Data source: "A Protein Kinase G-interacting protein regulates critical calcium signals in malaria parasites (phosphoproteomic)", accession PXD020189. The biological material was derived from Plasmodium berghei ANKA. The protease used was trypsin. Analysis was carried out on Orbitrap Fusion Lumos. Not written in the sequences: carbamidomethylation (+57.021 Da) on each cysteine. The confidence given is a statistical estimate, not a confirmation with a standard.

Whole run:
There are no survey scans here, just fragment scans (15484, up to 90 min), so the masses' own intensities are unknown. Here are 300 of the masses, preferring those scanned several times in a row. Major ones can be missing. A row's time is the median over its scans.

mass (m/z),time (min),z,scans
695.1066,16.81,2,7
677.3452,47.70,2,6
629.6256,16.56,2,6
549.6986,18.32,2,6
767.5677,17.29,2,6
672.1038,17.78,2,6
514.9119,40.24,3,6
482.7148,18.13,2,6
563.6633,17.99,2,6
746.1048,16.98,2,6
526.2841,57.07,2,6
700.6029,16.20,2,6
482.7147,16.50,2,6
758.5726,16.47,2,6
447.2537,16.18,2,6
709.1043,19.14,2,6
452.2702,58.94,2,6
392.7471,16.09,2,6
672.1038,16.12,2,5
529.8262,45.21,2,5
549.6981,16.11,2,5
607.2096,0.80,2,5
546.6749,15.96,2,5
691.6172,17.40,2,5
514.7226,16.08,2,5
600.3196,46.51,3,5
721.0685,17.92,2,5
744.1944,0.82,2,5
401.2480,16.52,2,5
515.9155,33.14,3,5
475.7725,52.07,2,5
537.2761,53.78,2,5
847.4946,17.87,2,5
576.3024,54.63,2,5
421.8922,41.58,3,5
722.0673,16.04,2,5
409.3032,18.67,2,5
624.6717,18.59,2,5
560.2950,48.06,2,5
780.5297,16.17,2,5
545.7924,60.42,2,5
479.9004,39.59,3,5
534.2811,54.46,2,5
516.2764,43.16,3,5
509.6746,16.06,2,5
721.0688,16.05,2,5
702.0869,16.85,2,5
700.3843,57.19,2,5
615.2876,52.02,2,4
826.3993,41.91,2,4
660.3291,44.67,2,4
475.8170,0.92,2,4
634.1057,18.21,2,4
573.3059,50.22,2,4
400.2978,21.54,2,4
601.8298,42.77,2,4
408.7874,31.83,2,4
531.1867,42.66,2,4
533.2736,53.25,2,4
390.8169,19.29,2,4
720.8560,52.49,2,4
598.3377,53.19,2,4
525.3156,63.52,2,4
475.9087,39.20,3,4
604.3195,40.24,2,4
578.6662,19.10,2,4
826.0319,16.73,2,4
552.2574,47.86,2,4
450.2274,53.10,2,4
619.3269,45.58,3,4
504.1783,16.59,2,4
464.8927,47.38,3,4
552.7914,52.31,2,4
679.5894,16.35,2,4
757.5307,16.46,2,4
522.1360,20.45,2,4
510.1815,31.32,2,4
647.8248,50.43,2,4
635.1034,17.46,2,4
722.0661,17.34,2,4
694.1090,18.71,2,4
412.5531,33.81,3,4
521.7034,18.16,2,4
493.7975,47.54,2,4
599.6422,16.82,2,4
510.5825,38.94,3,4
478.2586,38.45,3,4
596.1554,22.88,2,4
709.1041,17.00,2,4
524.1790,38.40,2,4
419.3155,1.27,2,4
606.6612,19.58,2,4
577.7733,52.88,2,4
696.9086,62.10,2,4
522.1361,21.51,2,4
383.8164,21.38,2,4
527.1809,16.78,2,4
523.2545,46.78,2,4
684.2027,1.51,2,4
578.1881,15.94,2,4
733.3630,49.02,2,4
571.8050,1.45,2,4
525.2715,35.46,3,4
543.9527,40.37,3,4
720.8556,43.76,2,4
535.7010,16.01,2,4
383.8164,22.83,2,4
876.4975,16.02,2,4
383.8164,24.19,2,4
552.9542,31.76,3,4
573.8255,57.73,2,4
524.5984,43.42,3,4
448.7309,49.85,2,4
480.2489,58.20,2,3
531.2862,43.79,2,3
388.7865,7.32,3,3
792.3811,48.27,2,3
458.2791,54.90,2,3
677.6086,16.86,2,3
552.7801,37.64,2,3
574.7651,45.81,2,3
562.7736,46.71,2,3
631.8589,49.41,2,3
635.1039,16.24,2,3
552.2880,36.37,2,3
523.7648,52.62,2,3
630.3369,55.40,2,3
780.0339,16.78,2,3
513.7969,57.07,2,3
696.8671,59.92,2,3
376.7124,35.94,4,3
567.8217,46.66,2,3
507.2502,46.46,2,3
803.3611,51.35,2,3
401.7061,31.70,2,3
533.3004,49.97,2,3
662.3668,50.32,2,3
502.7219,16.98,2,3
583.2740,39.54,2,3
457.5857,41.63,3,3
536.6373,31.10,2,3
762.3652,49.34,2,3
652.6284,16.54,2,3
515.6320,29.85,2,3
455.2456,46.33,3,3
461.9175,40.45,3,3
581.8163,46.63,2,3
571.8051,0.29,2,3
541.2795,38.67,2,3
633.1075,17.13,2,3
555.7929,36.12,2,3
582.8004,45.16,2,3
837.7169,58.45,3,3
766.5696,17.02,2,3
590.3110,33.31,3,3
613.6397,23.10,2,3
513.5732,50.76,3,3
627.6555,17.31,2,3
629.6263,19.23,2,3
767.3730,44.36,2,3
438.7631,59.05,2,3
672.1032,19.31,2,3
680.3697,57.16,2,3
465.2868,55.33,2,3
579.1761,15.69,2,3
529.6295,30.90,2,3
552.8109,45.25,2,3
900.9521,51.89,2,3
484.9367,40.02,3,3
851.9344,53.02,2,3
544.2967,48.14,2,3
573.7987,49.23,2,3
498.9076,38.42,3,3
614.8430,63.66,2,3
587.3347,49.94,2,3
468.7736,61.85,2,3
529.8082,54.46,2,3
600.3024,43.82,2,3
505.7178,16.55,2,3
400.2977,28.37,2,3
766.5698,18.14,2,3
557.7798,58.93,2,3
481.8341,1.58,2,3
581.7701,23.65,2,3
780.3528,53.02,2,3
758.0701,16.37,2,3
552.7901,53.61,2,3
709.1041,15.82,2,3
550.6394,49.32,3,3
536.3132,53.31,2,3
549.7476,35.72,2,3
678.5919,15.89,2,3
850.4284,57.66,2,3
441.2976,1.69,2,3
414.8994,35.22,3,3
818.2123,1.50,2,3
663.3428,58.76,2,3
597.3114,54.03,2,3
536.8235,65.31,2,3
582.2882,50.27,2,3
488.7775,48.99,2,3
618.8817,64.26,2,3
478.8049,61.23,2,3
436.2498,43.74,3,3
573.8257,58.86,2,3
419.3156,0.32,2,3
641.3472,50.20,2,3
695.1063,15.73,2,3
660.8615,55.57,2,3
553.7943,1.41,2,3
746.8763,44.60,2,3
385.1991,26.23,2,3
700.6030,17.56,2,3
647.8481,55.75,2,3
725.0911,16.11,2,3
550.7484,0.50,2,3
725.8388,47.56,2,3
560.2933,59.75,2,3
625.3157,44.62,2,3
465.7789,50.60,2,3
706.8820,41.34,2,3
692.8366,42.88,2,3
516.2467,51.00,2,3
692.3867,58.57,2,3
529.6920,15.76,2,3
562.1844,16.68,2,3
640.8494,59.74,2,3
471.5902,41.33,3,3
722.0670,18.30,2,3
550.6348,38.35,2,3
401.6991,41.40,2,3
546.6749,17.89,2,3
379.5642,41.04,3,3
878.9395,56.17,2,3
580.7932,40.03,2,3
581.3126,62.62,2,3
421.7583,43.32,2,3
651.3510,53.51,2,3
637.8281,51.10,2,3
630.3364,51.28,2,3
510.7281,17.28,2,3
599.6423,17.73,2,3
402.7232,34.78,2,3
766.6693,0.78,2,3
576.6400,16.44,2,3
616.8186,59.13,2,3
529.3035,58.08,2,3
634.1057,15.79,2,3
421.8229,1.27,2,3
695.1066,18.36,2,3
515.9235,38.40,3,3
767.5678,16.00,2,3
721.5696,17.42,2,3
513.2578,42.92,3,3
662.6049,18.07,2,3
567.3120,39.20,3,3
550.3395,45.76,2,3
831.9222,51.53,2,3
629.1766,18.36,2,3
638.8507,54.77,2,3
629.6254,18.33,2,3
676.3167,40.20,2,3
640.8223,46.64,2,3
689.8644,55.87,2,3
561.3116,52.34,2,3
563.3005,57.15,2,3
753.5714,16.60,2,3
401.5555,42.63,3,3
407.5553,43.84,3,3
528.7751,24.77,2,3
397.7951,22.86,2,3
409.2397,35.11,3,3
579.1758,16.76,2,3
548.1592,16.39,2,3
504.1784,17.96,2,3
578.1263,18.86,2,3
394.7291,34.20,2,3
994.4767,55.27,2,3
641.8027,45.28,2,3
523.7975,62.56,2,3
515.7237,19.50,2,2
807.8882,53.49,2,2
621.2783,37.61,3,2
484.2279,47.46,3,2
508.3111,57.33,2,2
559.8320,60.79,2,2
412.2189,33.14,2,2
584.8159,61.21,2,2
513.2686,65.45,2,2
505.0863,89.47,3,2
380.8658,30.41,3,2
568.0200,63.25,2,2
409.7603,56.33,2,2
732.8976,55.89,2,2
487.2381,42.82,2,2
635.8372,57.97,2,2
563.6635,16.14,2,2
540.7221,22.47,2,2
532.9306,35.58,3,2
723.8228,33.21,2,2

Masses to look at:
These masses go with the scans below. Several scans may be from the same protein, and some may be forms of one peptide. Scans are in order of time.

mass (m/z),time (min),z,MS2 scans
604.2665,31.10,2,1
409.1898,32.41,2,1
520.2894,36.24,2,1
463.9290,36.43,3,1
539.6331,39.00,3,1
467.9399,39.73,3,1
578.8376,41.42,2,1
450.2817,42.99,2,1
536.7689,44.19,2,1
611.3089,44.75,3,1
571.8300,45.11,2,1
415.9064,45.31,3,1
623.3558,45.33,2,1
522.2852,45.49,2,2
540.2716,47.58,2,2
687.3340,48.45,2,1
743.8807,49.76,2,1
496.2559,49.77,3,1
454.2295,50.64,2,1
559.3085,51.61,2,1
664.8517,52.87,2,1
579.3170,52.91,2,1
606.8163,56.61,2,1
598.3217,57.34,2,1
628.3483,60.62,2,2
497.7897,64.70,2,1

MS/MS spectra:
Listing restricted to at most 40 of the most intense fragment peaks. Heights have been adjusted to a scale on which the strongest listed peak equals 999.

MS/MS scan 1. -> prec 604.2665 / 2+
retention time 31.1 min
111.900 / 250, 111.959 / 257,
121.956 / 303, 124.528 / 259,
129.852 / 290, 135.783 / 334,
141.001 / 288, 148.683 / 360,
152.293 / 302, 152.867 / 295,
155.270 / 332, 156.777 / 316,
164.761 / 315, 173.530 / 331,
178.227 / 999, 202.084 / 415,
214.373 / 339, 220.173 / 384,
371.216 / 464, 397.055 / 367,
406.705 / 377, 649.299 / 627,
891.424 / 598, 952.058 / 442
Rank 1: NSDEICENVK, probability 0.90
Peak identities:
y5: 649.299
y7: 891.424
b2: 202.084

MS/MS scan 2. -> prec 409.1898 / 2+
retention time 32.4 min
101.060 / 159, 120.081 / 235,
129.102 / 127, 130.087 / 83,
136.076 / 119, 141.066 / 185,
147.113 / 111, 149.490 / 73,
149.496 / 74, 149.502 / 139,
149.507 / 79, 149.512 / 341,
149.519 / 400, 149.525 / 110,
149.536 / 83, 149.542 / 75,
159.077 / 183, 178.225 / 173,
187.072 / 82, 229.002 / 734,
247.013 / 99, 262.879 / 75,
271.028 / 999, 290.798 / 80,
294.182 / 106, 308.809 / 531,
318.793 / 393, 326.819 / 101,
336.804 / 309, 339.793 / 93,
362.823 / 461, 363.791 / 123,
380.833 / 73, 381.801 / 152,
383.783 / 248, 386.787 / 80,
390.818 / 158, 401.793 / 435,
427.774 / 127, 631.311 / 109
Rank 1: GESSYFK, probability 0.85
Peak identities:
y1: 147.113
y2: 294.182
y5: 631.311
b2: 187.072
y1-H2O: 129.102
y1-NH3: 130.087
a2: 159.077
immonium F: 120.081
immonium Y: 136.076

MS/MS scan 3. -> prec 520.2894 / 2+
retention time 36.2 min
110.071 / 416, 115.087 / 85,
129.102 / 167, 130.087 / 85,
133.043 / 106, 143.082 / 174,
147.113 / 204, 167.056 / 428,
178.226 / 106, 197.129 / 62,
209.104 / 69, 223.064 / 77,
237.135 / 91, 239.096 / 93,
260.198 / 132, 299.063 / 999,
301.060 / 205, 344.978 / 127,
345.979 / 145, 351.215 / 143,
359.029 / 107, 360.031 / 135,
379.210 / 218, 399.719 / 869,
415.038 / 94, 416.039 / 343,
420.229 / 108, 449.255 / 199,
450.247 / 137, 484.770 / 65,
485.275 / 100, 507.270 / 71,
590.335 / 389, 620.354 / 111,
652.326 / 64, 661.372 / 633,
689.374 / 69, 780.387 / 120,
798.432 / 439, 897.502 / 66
Rank 1: AAVHAGICLK, probability 0.99
Peak identities:
y1: 147.113
y2: 260.198
y3: 420.229
y5: 590.335
y6: 661.372
y7: 798.432
y7 2+: 399.719
y8: 897.502
y8 2+: 449.255
y9 2+: 484.770
b2: 143.082
b4: 379.210
b5: 450.247
b6: 507.270
b7: 620.354
b8: 780.387
y1-H2O: 129.102
y1-NH3: 130.087
a2: 115.087
a4: 351.215
int(HA): 209.104
int(VH): 237.135
immonium H: 110.071
immonium C(cam): 133.043

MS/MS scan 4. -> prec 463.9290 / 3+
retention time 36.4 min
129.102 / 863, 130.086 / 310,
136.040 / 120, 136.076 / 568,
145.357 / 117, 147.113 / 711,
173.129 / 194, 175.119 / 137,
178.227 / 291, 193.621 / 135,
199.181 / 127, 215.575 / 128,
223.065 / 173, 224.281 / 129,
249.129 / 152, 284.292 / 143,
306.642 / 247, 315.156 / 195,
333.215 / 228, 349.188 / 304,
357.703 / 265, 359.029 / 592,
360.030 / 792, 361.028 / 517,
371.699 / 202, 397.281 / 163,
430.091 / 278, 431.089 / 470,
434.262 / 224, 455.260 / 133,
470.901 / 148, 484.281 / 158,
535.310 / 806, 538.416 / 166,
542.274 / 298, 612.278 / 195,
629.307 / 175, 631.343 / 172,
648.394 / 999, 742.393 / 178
Rank 1: KFEHSIITTSVK, probability 0.99
Peak identities:
y1: 147.113
y3: 333.215
y4: 434.262
y5: 535.310
y6: 648.394
y11 2+: 631.343
b4: 542.274
b5: 629.307
b5 2+: 315.156
b6: 742.393
b6 2+: 371.699
y1-H2O: 129.102
y1-NH3: 130.086
y9-H2O 2+: 484.281
b5-NH3: 612.278
b5-NH3 2+: 306.642

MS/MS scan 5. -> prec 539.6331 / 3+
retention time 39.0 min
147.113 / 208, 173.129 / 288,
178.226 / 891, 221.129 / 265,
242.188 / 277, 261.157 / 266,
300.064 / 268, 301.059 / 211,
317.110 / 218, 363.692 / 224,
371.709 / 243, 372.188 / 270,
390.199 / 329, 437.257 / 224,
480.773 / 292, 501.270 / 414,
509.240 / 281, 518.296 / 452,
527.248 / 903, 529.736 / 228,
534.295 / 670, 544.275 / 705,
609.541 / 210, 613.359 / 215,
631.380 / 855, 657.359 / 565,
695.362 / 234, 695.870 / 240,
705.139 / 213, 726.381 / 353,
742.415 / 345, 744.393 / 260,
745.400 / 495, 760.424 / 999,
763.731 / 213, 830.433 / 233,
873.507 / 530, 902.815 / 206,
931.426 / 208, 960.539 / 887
Rank 1: KVDSNISLELKENK, probability 0.99
Peak identities:
y1: 147.113
y2: 261.157
y3: 390.199
y4: 518.296
y5: 631.380
y6: 760.424
y7: 873.507
y7 2+: 437.257
y8: 960.539
y8 2+: 480.773
y12 2+: 695.362
b5: 544.275
b6: 657.359
b7: 744.393
y3-H2O: 372.188
y4-NH3: 501.270
y6-H2O: 742.415
y6-H2O 2+: 371.709
b5-NH3: 527.248
b7-H2O: 726.381
b7-H2O 2+: 363.692
int(LK): 242.188
int(DSN): 317.110
y12 2+ M+1: 695.870

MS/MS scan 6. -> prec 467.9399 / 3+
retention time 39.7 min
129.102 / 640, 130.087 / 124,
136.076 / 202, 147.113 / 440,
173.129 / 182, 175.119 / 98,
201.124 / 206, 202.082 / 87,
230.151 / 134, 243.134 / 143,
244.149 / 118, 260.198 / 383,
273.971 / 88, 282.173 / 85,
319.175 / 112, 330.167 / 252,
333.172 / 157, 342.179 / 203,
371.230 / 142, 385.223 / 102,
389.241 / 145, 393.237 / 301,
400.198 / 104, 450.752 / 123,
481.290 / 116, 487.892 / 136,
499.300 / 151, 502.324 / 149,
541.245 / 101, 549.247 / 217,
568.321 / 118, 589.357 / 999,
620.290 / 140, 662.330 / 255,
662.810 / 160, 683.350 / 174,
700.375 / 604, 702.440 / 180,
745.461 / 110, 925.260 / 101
Rank 1: RKVDSNISLELK, probability 0.99
Peak identities:
y1: 147.113
y2: 260.198
y3: 389.241
y4: 502.324
y5: 589.357
y6: 702.440
b4: 499.300
b6: 700.375
b8 2+: 450.752
y1-H2O: 129.102
y1-NH3: 130.087
y3-H2O: 371.230
b4-H2O: 481.290
b5-H2O: 568.321
b6-NH3: 683.350
b6-NH3 2+: 342.179
int(IS-CO): 173.129
int(IS): 201.124
int(SN): 202.082
int(LE): 243.134
int(SLE): 330.167

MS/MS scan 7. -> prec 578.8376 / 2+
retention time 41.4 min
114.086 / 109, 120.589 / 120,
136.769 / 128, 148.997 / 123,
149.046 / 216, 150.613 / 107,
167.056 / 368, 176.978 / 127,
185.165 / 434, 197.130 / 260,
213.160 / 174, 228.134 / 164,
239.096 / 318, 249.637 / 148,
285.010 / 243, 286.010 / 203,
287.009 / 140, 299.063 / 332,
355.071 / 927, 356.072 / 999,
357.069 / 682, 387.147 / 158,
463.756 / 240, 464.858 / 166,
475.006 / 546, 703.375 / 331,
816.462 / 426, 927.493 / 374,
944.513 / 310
Rank 1: IVQLTNNNIK, probability 0.80
Peak identities:
y6: 703.375
y7: 816.462
y8: 944.513
b2: 213.160
y8-NH3: 927.493
y8-H2O 2+: 463.756
a2: 185.165

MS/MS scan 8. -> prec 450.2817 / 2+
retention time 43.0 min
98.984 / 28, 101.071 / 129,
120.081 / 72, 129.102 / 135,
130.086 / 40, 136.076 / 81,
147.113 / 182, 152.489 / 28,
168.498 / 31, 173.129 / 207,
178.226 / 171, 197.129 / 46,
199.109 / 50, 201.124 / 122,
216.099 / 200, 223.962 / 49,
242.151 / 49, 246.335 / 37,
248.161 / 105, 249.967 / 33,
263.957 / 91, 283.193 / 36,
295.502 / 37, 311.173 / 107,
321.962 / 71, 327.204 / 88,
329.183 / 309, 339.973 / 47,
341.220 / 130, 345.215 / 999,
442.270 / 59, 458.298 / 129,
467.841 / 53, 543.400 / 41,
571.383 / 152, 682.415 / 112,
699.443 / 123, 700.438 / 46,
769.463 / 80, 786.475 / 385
Rank 1: ISQIIPTK, probability 0.99
Peak identities:
y1: 147.113
y2: 248.161
y3: 345.215
y4: 458.298
y5: 571.383
y6: 699.443
y7: 786.475
b2: 201.124
b3: 329.183
b4: 442.270
y1-H2O: 129.102
y1-NH3: 130.086
y3-H2O: 327.204
y6-NH3: 682.415
y6-H2O 2+: 341.220
b3-H2O: 311.173
a2: 173.129
int(PT): 199.109
int(SQ): 216.099
int(QI): 242.151
immonium Q: 101.071

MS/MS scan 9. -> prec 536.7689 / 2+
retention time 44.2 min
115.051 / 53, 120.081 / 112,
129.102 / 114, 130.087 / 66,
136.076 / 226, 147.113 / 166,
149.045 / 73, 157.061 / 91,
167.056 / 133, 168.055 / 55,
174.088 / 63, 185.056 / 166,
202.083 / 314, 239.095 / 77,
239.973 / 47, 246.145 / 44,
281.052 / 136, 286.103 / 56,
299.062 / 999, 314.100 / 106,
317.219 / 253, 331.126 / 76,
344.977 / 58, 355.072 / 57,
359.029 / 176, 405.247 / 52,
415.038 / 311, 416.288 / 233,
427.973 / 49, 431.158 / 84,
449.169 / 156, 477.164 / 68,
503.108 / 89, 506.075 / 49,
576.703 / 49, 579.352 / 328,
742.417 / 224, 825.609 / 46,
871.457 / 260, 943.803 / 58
Rank 1: SNEYYVGIK, probability 0.99
Peak identities:
y1: 147.113
y3: 317.219
y4: 416.288
y5: 579.352
y6: 742.417
y7: 871.457
b2: 202.083
b3: 331.126
y1-H2O: 129.102
y1-NH3: 130.087
b2-NH3: 185.056
b3-NH3: 314.100
b4-NH3: 477.164
a2: 174.088
immonium Y: 136.076

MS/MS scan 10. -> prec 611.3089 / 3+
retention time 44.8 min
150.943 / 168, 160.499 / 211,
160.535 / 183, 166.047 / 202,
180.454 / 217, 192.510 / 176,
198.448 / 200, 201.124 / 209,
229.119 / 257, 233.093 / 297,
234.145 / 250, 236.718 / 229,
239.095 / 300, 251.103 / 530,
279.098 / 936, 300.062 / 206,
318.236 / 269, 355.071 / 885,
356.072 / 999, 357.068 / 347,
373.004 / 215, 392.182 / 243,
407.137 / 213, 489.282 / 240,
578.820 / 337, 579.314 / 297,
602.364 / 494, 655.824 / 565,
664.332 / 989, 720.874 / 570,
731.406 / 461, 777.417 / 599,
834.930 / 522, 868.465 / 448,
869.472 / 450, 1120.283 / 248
Rank 1: YDLLCGNKHELINSR, probability 0.99
Peak identities:
y4: 489.282
y5: 602.364
y6: 731.406
y7: 868.465
y11 2+: 664.332
y12 2+: 720.874
y13 2+: 777.417
y14 2+: 834.930
b2: 279.098
b3: 392.182
y11-NH3 2+: 655.824
a2: 251.103
int(DL-CO): 201.124
int(DL): 229.119
y7 M+1: 869.472

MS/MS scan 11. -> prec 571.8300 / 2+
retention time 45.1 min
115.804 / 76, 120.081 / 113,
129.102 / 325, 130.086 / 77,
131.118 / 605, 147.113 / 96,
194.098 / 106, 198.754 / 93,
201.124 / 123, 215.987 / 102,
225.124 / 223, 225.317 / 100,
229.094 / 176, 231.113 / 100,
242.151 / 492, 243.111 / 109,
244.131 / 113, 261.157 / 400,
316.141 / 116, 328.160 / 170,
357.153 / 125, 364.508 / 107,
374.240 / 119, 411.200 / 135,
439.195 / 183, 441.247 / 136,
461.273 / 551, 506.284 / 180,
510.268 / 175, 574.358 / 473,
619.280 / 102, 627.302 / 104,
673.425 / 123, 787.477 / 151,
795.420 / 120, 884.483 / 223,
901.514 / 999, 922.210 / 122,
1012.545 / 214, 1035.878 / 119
Rank 1: LQNNVLSINK, probability 0.99
Peak identities:
y1: 147.113
y2: 261.157
y3: 374.240
y4: 461.273
y5: 574.358
y6: 673.425
y7: 787.477
y8: 901.514
b2: 242.151
y1-H2O: 129.102
y1-NH3: 130.086
y2-NH3: 244.131
y8-NH3: 884.483
y9-NH3: 1012.545
y9-H2O 2+: 506.284
b2-NH3: 225.124
int(LS): 201.124
int(NN): 229.094
int(QN): 243.111
int(NNV): 328.160
int(QNN): 357.153
int(NNVL): 441.247

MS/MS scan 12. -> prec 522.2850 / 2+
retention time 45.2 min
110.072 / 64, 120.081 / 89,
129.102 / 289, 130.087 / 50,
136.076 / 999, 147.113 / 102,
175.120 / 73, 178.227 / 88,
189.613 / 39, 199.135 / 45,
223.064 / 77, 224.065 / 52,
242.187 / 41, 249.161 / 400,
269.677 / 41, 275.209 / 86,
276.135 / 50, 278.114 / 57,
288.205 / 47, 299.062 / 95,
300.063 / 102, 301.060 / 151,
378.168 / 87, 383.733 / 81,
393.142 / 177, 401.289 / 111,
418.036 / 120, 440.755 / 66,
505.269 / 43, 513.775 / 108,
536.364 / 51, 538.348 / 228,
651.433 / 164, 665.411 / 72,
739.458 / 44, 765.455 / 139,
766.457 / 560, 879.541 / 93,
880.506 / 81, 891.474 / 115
Rank 1: YNDLHLLR, probability 0.99
Peak identities:
y1: 175.120
y2: 288.205
y3: 401.289
y4: 538.348
y4 2+: 269.677
y5: 651.433
y6: 766.457
y6 2+: 383.733
y7: 880.506
y7 2+: 440.755
b2: 278.114
b3: 393.142
precursor-NH3 2+: 513.775
immonium H: 110.072
immonium Y: 136.076

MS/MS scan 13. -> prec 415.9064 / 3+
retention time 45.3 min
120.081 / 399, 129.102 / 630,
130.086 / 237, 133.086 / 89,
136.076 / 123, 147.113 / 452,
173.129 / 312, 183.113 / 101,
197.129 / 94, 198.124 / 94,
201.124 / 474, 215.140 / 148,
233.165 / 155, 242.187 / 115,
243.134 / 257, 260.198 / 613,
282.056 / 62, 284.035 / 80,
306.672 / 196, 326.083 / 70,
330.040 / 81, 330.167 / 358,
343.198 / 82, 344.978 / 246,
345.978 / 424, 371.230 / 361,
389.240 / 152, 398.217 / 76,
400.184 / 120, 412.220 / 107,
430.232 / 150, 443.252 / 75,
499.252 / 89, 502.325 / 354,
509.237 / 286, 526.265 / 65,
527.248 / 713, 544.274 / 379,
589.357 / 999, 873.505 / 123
Against scan 6, the neutral mass is about 156.10 Da lighter. Shared peaks include scan 6's y1, y2, y3, y4 and y5. Shifted by that mass: scan 6's b4 to 343.198 (b3 here), b6 to 544.274 (b5 here).
Rank 1: KVDSNISLELK, probability 0.99
Peak identities:
y1: 147.113
y2: 260.198
y3: 389.240
y4: 502.325
y5: 589.357
b3: 343.198
b4: 430.232
b5: 544.274
y1-H2O: 129.102
y1-NH3: 130.086
y2-H2O: 242.187
y3-H2O: 371.230
b4-H2O: 412.220
b5-H2O: 526.265
b5-NH3: 527.248
int(IS-CO): 173.129
int(IS-H2O): 183.113
int(IS): 201.124
int(LE-CO): 215.140
int(LE): 243.134
int(SLE): 330.167
int(ISLE): 443.252

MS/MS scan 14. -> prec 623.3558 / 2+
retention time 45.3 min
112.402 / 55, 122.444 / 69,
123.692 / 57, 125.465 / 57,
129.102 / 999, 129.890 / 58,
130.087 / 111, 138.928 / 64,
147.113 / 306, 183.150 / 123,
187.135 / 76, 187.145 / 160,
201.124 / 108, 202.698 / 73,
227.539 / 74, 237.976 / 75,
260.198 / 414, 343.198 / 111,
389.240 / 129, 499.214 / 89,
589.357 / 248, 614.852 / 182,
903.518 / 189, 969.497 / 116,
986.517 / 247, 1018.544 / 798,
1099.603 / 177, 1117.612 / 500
Same neutral mass as scan 13, in a different charge state and at about the same time. Shared peaks include that scan's b3, y1, y2, y3 and y5.
Rank 1: KVDSNISLELK, probability 0.99
Peak identities:
y1: 147.113
y2: 260.198
y3: 389.240
y5: 589.357
y8: 903.518
y9: 1018.544
y10: 1117.612
b3: 343.198
b9: 986.517
b10: 1099.603
y1-H2O: 129.102
y1-NH3: 130.087
b9-NH3: 969.497
int(IS): 201.124

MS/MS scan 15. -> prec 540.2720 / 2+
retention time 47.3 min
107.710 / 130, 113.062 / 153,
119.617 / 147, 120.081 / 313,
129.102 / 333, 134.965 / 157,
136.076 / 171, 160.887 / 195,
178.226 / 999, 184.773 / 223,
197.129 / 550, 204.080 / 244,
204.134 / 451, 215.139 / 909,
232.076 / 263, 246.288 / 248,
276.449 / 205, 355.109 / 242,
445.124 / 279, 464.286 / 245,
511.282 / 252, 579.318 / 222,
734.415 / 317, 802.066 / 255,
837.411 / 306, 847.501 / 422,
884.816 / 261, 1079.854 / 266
Rank 1: ELNGSDFIGK, probability 0.90
Peak identities:
y2: 204.134
y4: 464.286
y5: 579.318
y8: 837.411
y1-H2O: 129.102
a2: 215.139
immonium F: 120.081

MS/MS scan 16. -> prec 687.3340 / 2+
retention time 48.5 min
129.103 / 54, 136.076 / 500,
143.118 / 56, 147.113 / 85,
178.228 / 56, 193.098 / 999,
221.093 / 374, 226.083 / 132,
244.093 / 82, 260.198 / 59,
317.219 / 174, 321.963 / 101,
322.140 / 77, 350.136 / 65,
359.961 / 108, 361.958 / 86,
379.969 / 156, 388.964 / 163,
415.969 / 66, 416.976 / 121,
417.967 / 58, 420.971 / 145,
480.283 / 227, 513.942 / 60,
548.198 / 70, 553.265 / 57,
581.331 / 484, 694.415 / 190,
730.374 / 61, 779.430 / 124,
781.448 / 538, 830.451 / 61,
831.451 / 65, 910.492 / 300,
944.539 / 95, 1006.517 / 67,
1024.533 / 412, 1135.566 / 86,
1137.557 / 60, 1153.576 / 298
Rank 1: GYENESITYGLK, probability 0.99
Peak identities:
y1: 147.113
y2: 260.198
y3: 317.219
y4: 480.283
y5: 581.331
y6: 694.415
y7: 781.448
y8: 910.492
y9: 1024.533
y10: 1153.576
b2: 221.093
b3: 350.136
y1-H2O: 129.103
y9-H2O: 1006.517
y10-H2O: 1135.566
a2: 193.098
a3: 322.140
int(EN-H2O): 226.083
int(EN): 244.093
immonium Y: 136.076

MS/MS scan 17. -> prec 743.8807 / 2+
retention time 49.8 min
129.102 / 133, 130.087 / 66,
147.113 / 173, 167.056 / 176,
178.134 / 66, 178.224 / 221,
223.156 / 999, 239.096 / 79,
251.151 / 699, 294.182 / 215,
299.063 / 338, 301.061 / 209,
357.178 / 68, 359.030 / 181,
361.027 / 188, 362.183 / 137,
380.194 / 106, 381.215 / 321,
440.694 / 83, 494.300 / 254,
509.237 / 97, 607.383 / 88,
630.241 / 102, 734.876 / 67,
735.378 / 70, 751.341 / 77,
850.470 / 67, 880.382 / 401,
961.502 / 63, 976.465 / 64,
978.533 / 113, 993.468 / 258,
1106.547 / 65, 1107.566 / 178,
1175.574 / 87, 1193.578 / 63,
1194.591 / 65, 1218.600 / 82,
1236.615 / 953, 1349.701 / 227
Rank 1: HIEEQNEILSFK, probability 0.99
Peak identities:
y1: 147.113
y2: 294.182
y3: 381.215
y4: 494.300
y5: 607.383
y7: 850.470
y8: 978.533
y9: 1107.566
y10: 1236.615
y11: 1349.701
b2: 251.151
b3: 380.194
b4: 509.237
b6: 751.341
b7: 880.382
b7 2+: 440.694
b8: 993.468
b9: 1106.547
b10: 1193.578
y1-H2O: 129.102
y1-NH3: 130.087
y8-NH3: 961.502
y10-H2O: 1218.600
b3-H2O: 362.183
b10-H2O: 1175.574
a2: 223.156
precursor-H2O 2+: 734.876
int(NEI): 357.178
precursor-H2O 2+ M+1: 735.378
b10 M+1: 1194.591

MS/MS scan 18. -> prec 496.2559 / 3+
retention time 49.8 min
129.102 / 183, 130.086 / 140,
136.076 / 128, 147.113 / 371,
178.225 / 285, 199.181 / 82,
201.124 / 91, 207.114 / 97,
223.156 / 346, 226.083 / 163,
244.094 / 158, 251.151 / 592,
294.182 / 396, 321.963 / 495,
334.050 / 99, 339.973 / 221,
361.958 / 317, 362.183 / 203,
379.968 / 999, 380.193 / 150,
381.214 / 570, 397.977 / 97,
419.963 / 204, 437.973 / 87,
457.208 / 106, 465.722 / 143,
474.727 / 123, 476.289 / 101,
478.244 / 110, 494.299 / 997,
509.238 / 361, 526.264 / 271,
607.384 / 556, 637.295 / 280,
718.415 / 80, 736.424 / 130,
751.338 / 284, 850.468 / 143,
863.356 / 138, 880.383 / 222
The same neutral mass as scan 17, in a different charge state and at about the same time. The peaks in common include scan 17's b6, b7, y1, y2, y3, y4, y5 and y7.
Rank 1: HIEEQNEILSFK, probability 0.99
Peak identities:
y1: 147.113
y2: 294.182
y3: 381.214
y4: 494.299
y5: 607.384
y6: 736.424
y7: 850.468
b2: 251.151
b3: 380.193
b4: 509.238
b5: 637.295
b6: 751.338
b7: 880.383
y1-H2O: 129.102
y1-NH3: 130.086
y4-H2O: 476.289
y6-H2O: 718.415
b3-H2O: 362.183
b7-NH3: 863.356
a2: 223.156
int(LS): 201.124
int(NE-H2O): 226.083
int(NE): 244.094

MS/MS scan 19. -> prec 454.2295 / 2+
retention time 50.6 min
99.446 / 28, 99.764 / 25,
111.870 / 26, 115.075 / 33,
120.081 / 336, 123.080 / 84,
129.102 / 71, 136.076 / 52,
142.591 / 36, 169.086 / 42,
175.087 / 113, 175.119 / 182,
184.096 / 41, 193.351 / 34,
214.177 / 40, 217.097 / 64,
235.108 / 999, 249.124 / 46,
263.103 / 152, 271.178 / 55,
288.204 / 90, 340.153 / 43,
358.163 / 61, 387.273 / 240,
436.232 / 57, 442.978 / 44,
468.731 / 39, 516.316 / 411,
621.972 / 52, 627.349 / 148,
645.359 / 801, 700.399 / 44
Rank 1: DFEEVIR, probability 0.99
Peak identities:
y1: 175.119
y2: 288.204
y3: 387.273
y4: 516.316
y5: 645.359
b2: 263.103
y2-NH3: 271.178
y5-H2O: 627.349
a2: 235.108
int(EEV-H2O): 340.153
int(EEV): 358.163
immonium F: 120.081

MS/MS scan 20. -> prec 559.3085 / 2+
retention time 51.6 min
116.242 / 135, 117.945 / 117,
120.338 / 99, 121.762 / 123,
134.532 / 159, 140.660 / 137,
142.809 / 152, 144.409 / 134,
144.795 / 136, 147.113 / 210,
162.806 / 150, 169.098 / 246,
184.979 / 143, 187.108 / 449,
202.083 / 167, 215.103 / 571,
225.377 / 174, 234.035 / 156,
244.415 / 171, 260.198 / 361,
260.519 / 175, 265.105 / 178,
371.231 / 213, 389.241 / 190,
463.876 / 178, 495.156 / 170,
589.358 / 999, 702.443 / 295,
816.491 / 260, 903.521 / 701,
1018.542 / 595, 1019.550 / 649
Against scan 14, the neutral mass is about 128.09 Da lighter. Recurring here: scan 14's y1, y2, y3, y5, y8 and y9. Shifted by that mass: that scan's b3 to 215.103 (b2 here).
Rank 1: VDSNISLELK, probability 0.99
Peak identities:
y1: 147.113
y2: 260.198
y3: 389.241
y5: 589.358
y6: 702.443
y7: 816.491
y8: 903.521
y9: 1018.542
b2: 215.103
y3-H2O: 371.231
a2: 187.108
int(SN): 202.083
y9 M+1: 1019.550

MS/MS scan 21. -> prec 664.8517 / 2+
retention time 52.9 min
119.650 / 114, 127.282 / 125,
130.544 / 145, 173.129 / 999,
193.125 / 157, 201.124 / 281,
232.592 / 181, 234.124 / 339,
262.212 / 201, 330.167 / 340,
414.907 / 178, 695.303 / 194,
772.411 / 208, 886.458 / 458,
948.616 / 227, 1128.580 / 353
Rank 1: SIELNLNNFHK, probability 0.90
Peak identities:
y6: 772.411
y7: 886.458
y9: 1128.580
b2: 201.124
b3: 330.167
a2: 173.129

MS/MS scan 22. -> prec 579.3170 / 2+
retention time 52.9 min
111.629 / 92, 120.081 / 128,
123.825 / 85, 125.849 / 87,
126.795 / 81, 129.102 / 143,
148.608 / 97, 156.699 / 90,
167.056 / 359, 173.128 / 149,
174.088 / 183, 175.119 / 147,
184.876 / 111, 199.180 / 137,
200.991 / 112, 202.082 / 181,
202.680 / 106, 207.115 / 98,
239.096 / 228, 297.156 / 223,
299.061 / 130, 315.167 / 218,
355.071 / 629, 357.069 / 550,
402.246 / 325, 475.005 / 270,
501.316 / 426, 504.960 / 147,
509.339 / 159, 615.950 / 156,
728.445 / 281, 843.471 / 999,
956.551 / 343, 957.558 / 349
Rank 1: NSIDNLVLNR, probability 0.99
Peak identities:
y1: 175.119
y3: 402.246
y4: 501.316
y6: 728.445
y7: 843.471
y8: 956.551
b2: 202.082
b3: 315.167
b3-H2O: 297.156
a2: 174.088
y8 M+1: 957.558

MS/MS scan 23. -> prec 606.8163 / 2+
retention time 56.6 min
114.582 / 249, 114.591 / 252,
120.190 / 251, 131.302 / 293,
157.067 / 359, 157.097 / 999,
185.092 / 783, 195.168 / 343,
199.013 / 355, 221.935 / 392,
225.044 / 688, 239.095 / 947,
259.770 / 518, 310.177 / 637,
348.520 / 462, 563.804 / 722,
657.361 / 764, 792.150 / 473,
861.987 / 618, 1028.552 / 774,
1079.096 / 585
Rank 1: SPSGNLISFYK, probability 0.90
Peak identities:
y2: 310.177
y5: 657.361
y9: 1028.552
b2: 185.092
a2: 157.097

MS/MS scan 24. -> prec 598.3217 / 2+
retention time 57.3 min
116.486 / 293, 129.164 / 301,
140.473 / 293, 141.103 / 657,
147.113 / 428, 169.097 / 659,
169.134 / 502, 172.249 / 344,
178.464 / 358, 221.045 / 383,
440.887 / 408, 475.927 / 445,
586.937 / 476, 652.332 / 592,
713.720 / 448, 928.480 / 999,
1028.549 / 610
Rank 1: APVYLNLDYK, probability 0.90
Peak identities:
y1: 147.113
y5: 652.332
y7: 928.480
b2: 169.097
a2: 141.103

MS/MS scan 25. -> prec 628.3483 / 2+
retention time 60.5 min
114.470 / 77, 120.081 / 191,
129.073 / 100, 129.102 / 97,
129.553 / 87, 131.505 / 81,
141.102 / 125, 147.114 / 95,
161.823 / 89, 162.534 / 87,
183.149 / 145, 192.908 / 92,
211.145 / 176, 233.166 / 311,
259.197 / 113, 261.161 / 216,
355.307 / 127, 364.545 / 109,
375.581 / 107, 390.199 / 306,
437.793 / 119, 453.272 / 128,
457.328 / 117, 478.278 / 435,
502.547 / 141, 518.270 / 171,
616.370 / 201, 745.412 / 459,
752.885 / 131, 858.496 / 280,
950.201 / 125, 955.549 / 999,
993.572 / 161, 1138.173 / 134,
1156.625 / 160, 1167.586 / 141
Rank 1: VSNPIELIGGEK, probability 0.99
Peak identities:
y1: 147.114
y4: 390.199
y6: 616.370
y7: 745.412
y8: 858.496
y9: 955.549
y9 2+: 478.278
y11: 1156.625
y1-H2O: 129.102
int(PI-CO): 183.149
int(PI): 211.145
int(PIEL): 453.272

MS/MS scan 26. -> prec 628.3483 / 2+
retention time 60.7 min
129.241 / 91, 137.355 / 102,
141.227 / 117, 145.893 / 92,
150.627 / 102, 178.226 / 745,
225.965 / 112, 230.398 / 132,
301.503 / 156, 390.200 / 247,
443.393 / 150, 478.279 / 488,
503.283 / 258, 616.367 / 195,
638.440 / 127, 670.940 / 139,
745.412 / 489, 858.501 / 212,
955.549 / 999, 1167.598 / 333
The same precursor as scan 25 and at about the same time. The peaks in common include scan 25's y4, y6, y7, y8, y9 and y9 2+.
Rank 1: VSNPIELIGGEK, probability 0.99
Peak identities:
y4: 390.200
y5: 503.283
y6: 616.367
y7: 745.412
y8: 858.501
y9: 955.549
y9 2+: 478.279

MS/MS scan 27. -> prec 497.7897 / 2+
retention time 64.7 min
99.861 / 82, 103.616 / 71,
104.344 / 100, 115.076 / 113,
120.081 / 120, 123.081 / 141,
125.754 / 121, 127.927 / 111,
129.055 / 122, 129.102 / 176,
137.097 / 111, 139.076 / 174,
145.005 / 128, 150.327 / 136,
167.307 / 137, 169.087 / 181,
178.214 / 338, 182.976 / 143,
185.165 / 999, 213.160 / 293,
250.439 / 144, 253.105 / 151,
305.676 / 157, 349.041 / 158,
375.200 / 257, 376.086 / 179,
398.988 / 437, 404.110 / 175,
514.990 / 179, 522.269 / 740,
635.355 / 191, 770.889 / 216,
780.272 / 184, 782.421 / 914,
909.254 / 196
Rank 1: IVFLFGGNK, probability 0.99
Peak identities:
y4: 375.200
y5: 522.269
y6: 635.355
y7: 782.421
b2: 213.160
y1-H2O: 129.102
a2: 185.165
immonium F: 120.081

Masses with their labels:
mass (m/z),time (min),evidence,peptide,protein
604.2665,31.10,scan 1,NSDEICENVK,"LCCL domain-containing protein, putative (A0A509AF04)"
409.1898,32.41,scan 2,GESSYFK,"LCCL domain-containing protein, putative (A0A509AF04)"
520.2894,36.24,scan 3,AAVHAGICLK,"LCCL domain-containing protein, putative (A0A509AF04)"
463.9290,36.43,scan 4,KFEHSIITTSVK,"LCCL domain-containing protein, putative (A0A509AF04)"
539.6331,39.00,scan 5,KVDSNISLELKENK,"LCCL domain-containing protein, putative (A0A509AF04)"
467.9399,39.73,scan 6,RKVDSNISLELK,"LCCL domain-containing protein, putative (A0A509AF04)"
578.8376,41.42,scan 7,IVQLTNNNIK (uncertain),"Acyl-CoA synthetase, putative (A0A509APG5), if the peptide is right"
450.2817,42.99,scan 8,ISQIIPTK,"LCCL domain-containing protein, putative (A0A509AF04)"
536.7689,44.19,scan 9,SNEYYVGIK,"LCCL domain-containing protein, putative (A0A509AF04)"
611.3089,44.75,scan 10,YDLLCGNKHELINSR,"LCCL domain-containing protein, putative (A0A509AF04)"
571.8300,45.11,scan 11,LQNNVLSINK,"LCCL domain-containing protein, putative (A0A509AF04)"
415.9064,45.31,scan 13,KVDSNISLELK,"LCCL domain-containing protein, putative (A0A509AF04)"
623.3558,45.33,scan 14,KVDSNISLELK,"LCCL domain-containing protein, putative (A0A509AF04)"
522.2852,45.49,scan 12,YNDLHLLR,"LCCL domain-containing protein, putative (A0A509AF04)"
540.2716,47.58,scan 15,ELNGSDFIGK,"LCCL domain-containing protein, putative (A0A509AF04)"
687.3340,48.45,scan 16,GYENESITYGLK,"LCCL domain-containing protein, putative (A0A509AF04)"
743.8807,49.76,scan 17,HIEEQNEILSFK,"LCCL domain-containing protein, putative (A0A509AF04)"
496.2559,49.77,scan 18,HIEEQNEILSFK,"LCCL domain-containing protein, putative (A0A509AF04)"
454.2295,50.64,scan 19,DFEEVIR,"LCCL domain-containing protein, putative (A0A509AF04)"
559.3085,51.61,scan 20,VDSNISLELK,"LCCL domain-containing protein, putative (A0A509AF04)"
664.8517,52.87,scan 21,SIELNLNNFHK,"Acyl-CoA synthetase, putative (A0A509APG5)"
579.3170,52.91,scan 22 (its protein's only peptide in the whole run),NSIDNLVLNR,Uncharacterized protein (A0A509AKK7) (rests on one peptide)
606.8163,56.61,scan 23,SPSGNLISFYK,"LCCL domain-containing protein, putative (A0A509AF04)"
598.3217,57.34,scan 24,APVYLNLDYK,"Acyl-CoA synthetase, putative (A0A509APG5)"
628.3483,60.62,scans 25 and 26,VSNPIELIGGEK,"LCCL domain-containing protein, putative (A0A509AF04)"
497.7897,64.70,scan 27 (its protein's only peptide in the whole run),IVFLFGGNK,"Kelch domain-containing protein, putative (A0A509ALS9) (rests on one peptide)"

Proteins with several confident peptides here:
- Scans 1, 2, 3, 4, 5, 6, 8, 9, 10, 11, 12, 13, 14, 15, 16, 17, 18, 19, 20, 23, 25 and 26: 19 peptides of LCCL domain-containing protein, putative (PBANKA_0204500, A0A509AF04). These scans cover residues 138-152, 200-221, 251-261, 301-307, 344-355, 373-379, 445-452, 661-672, 768-777, 802-841, 892-906 and 1004-1012 of its 1049 residues.
- Scans 21 and 24: 2 peptides of Acyl-CoA synthetase, putative (PBANKA_1118700, A0A509APG5). These scans cover residues 570-580 and 793-802 of its 1351 residues. Scan 7 may belong here too.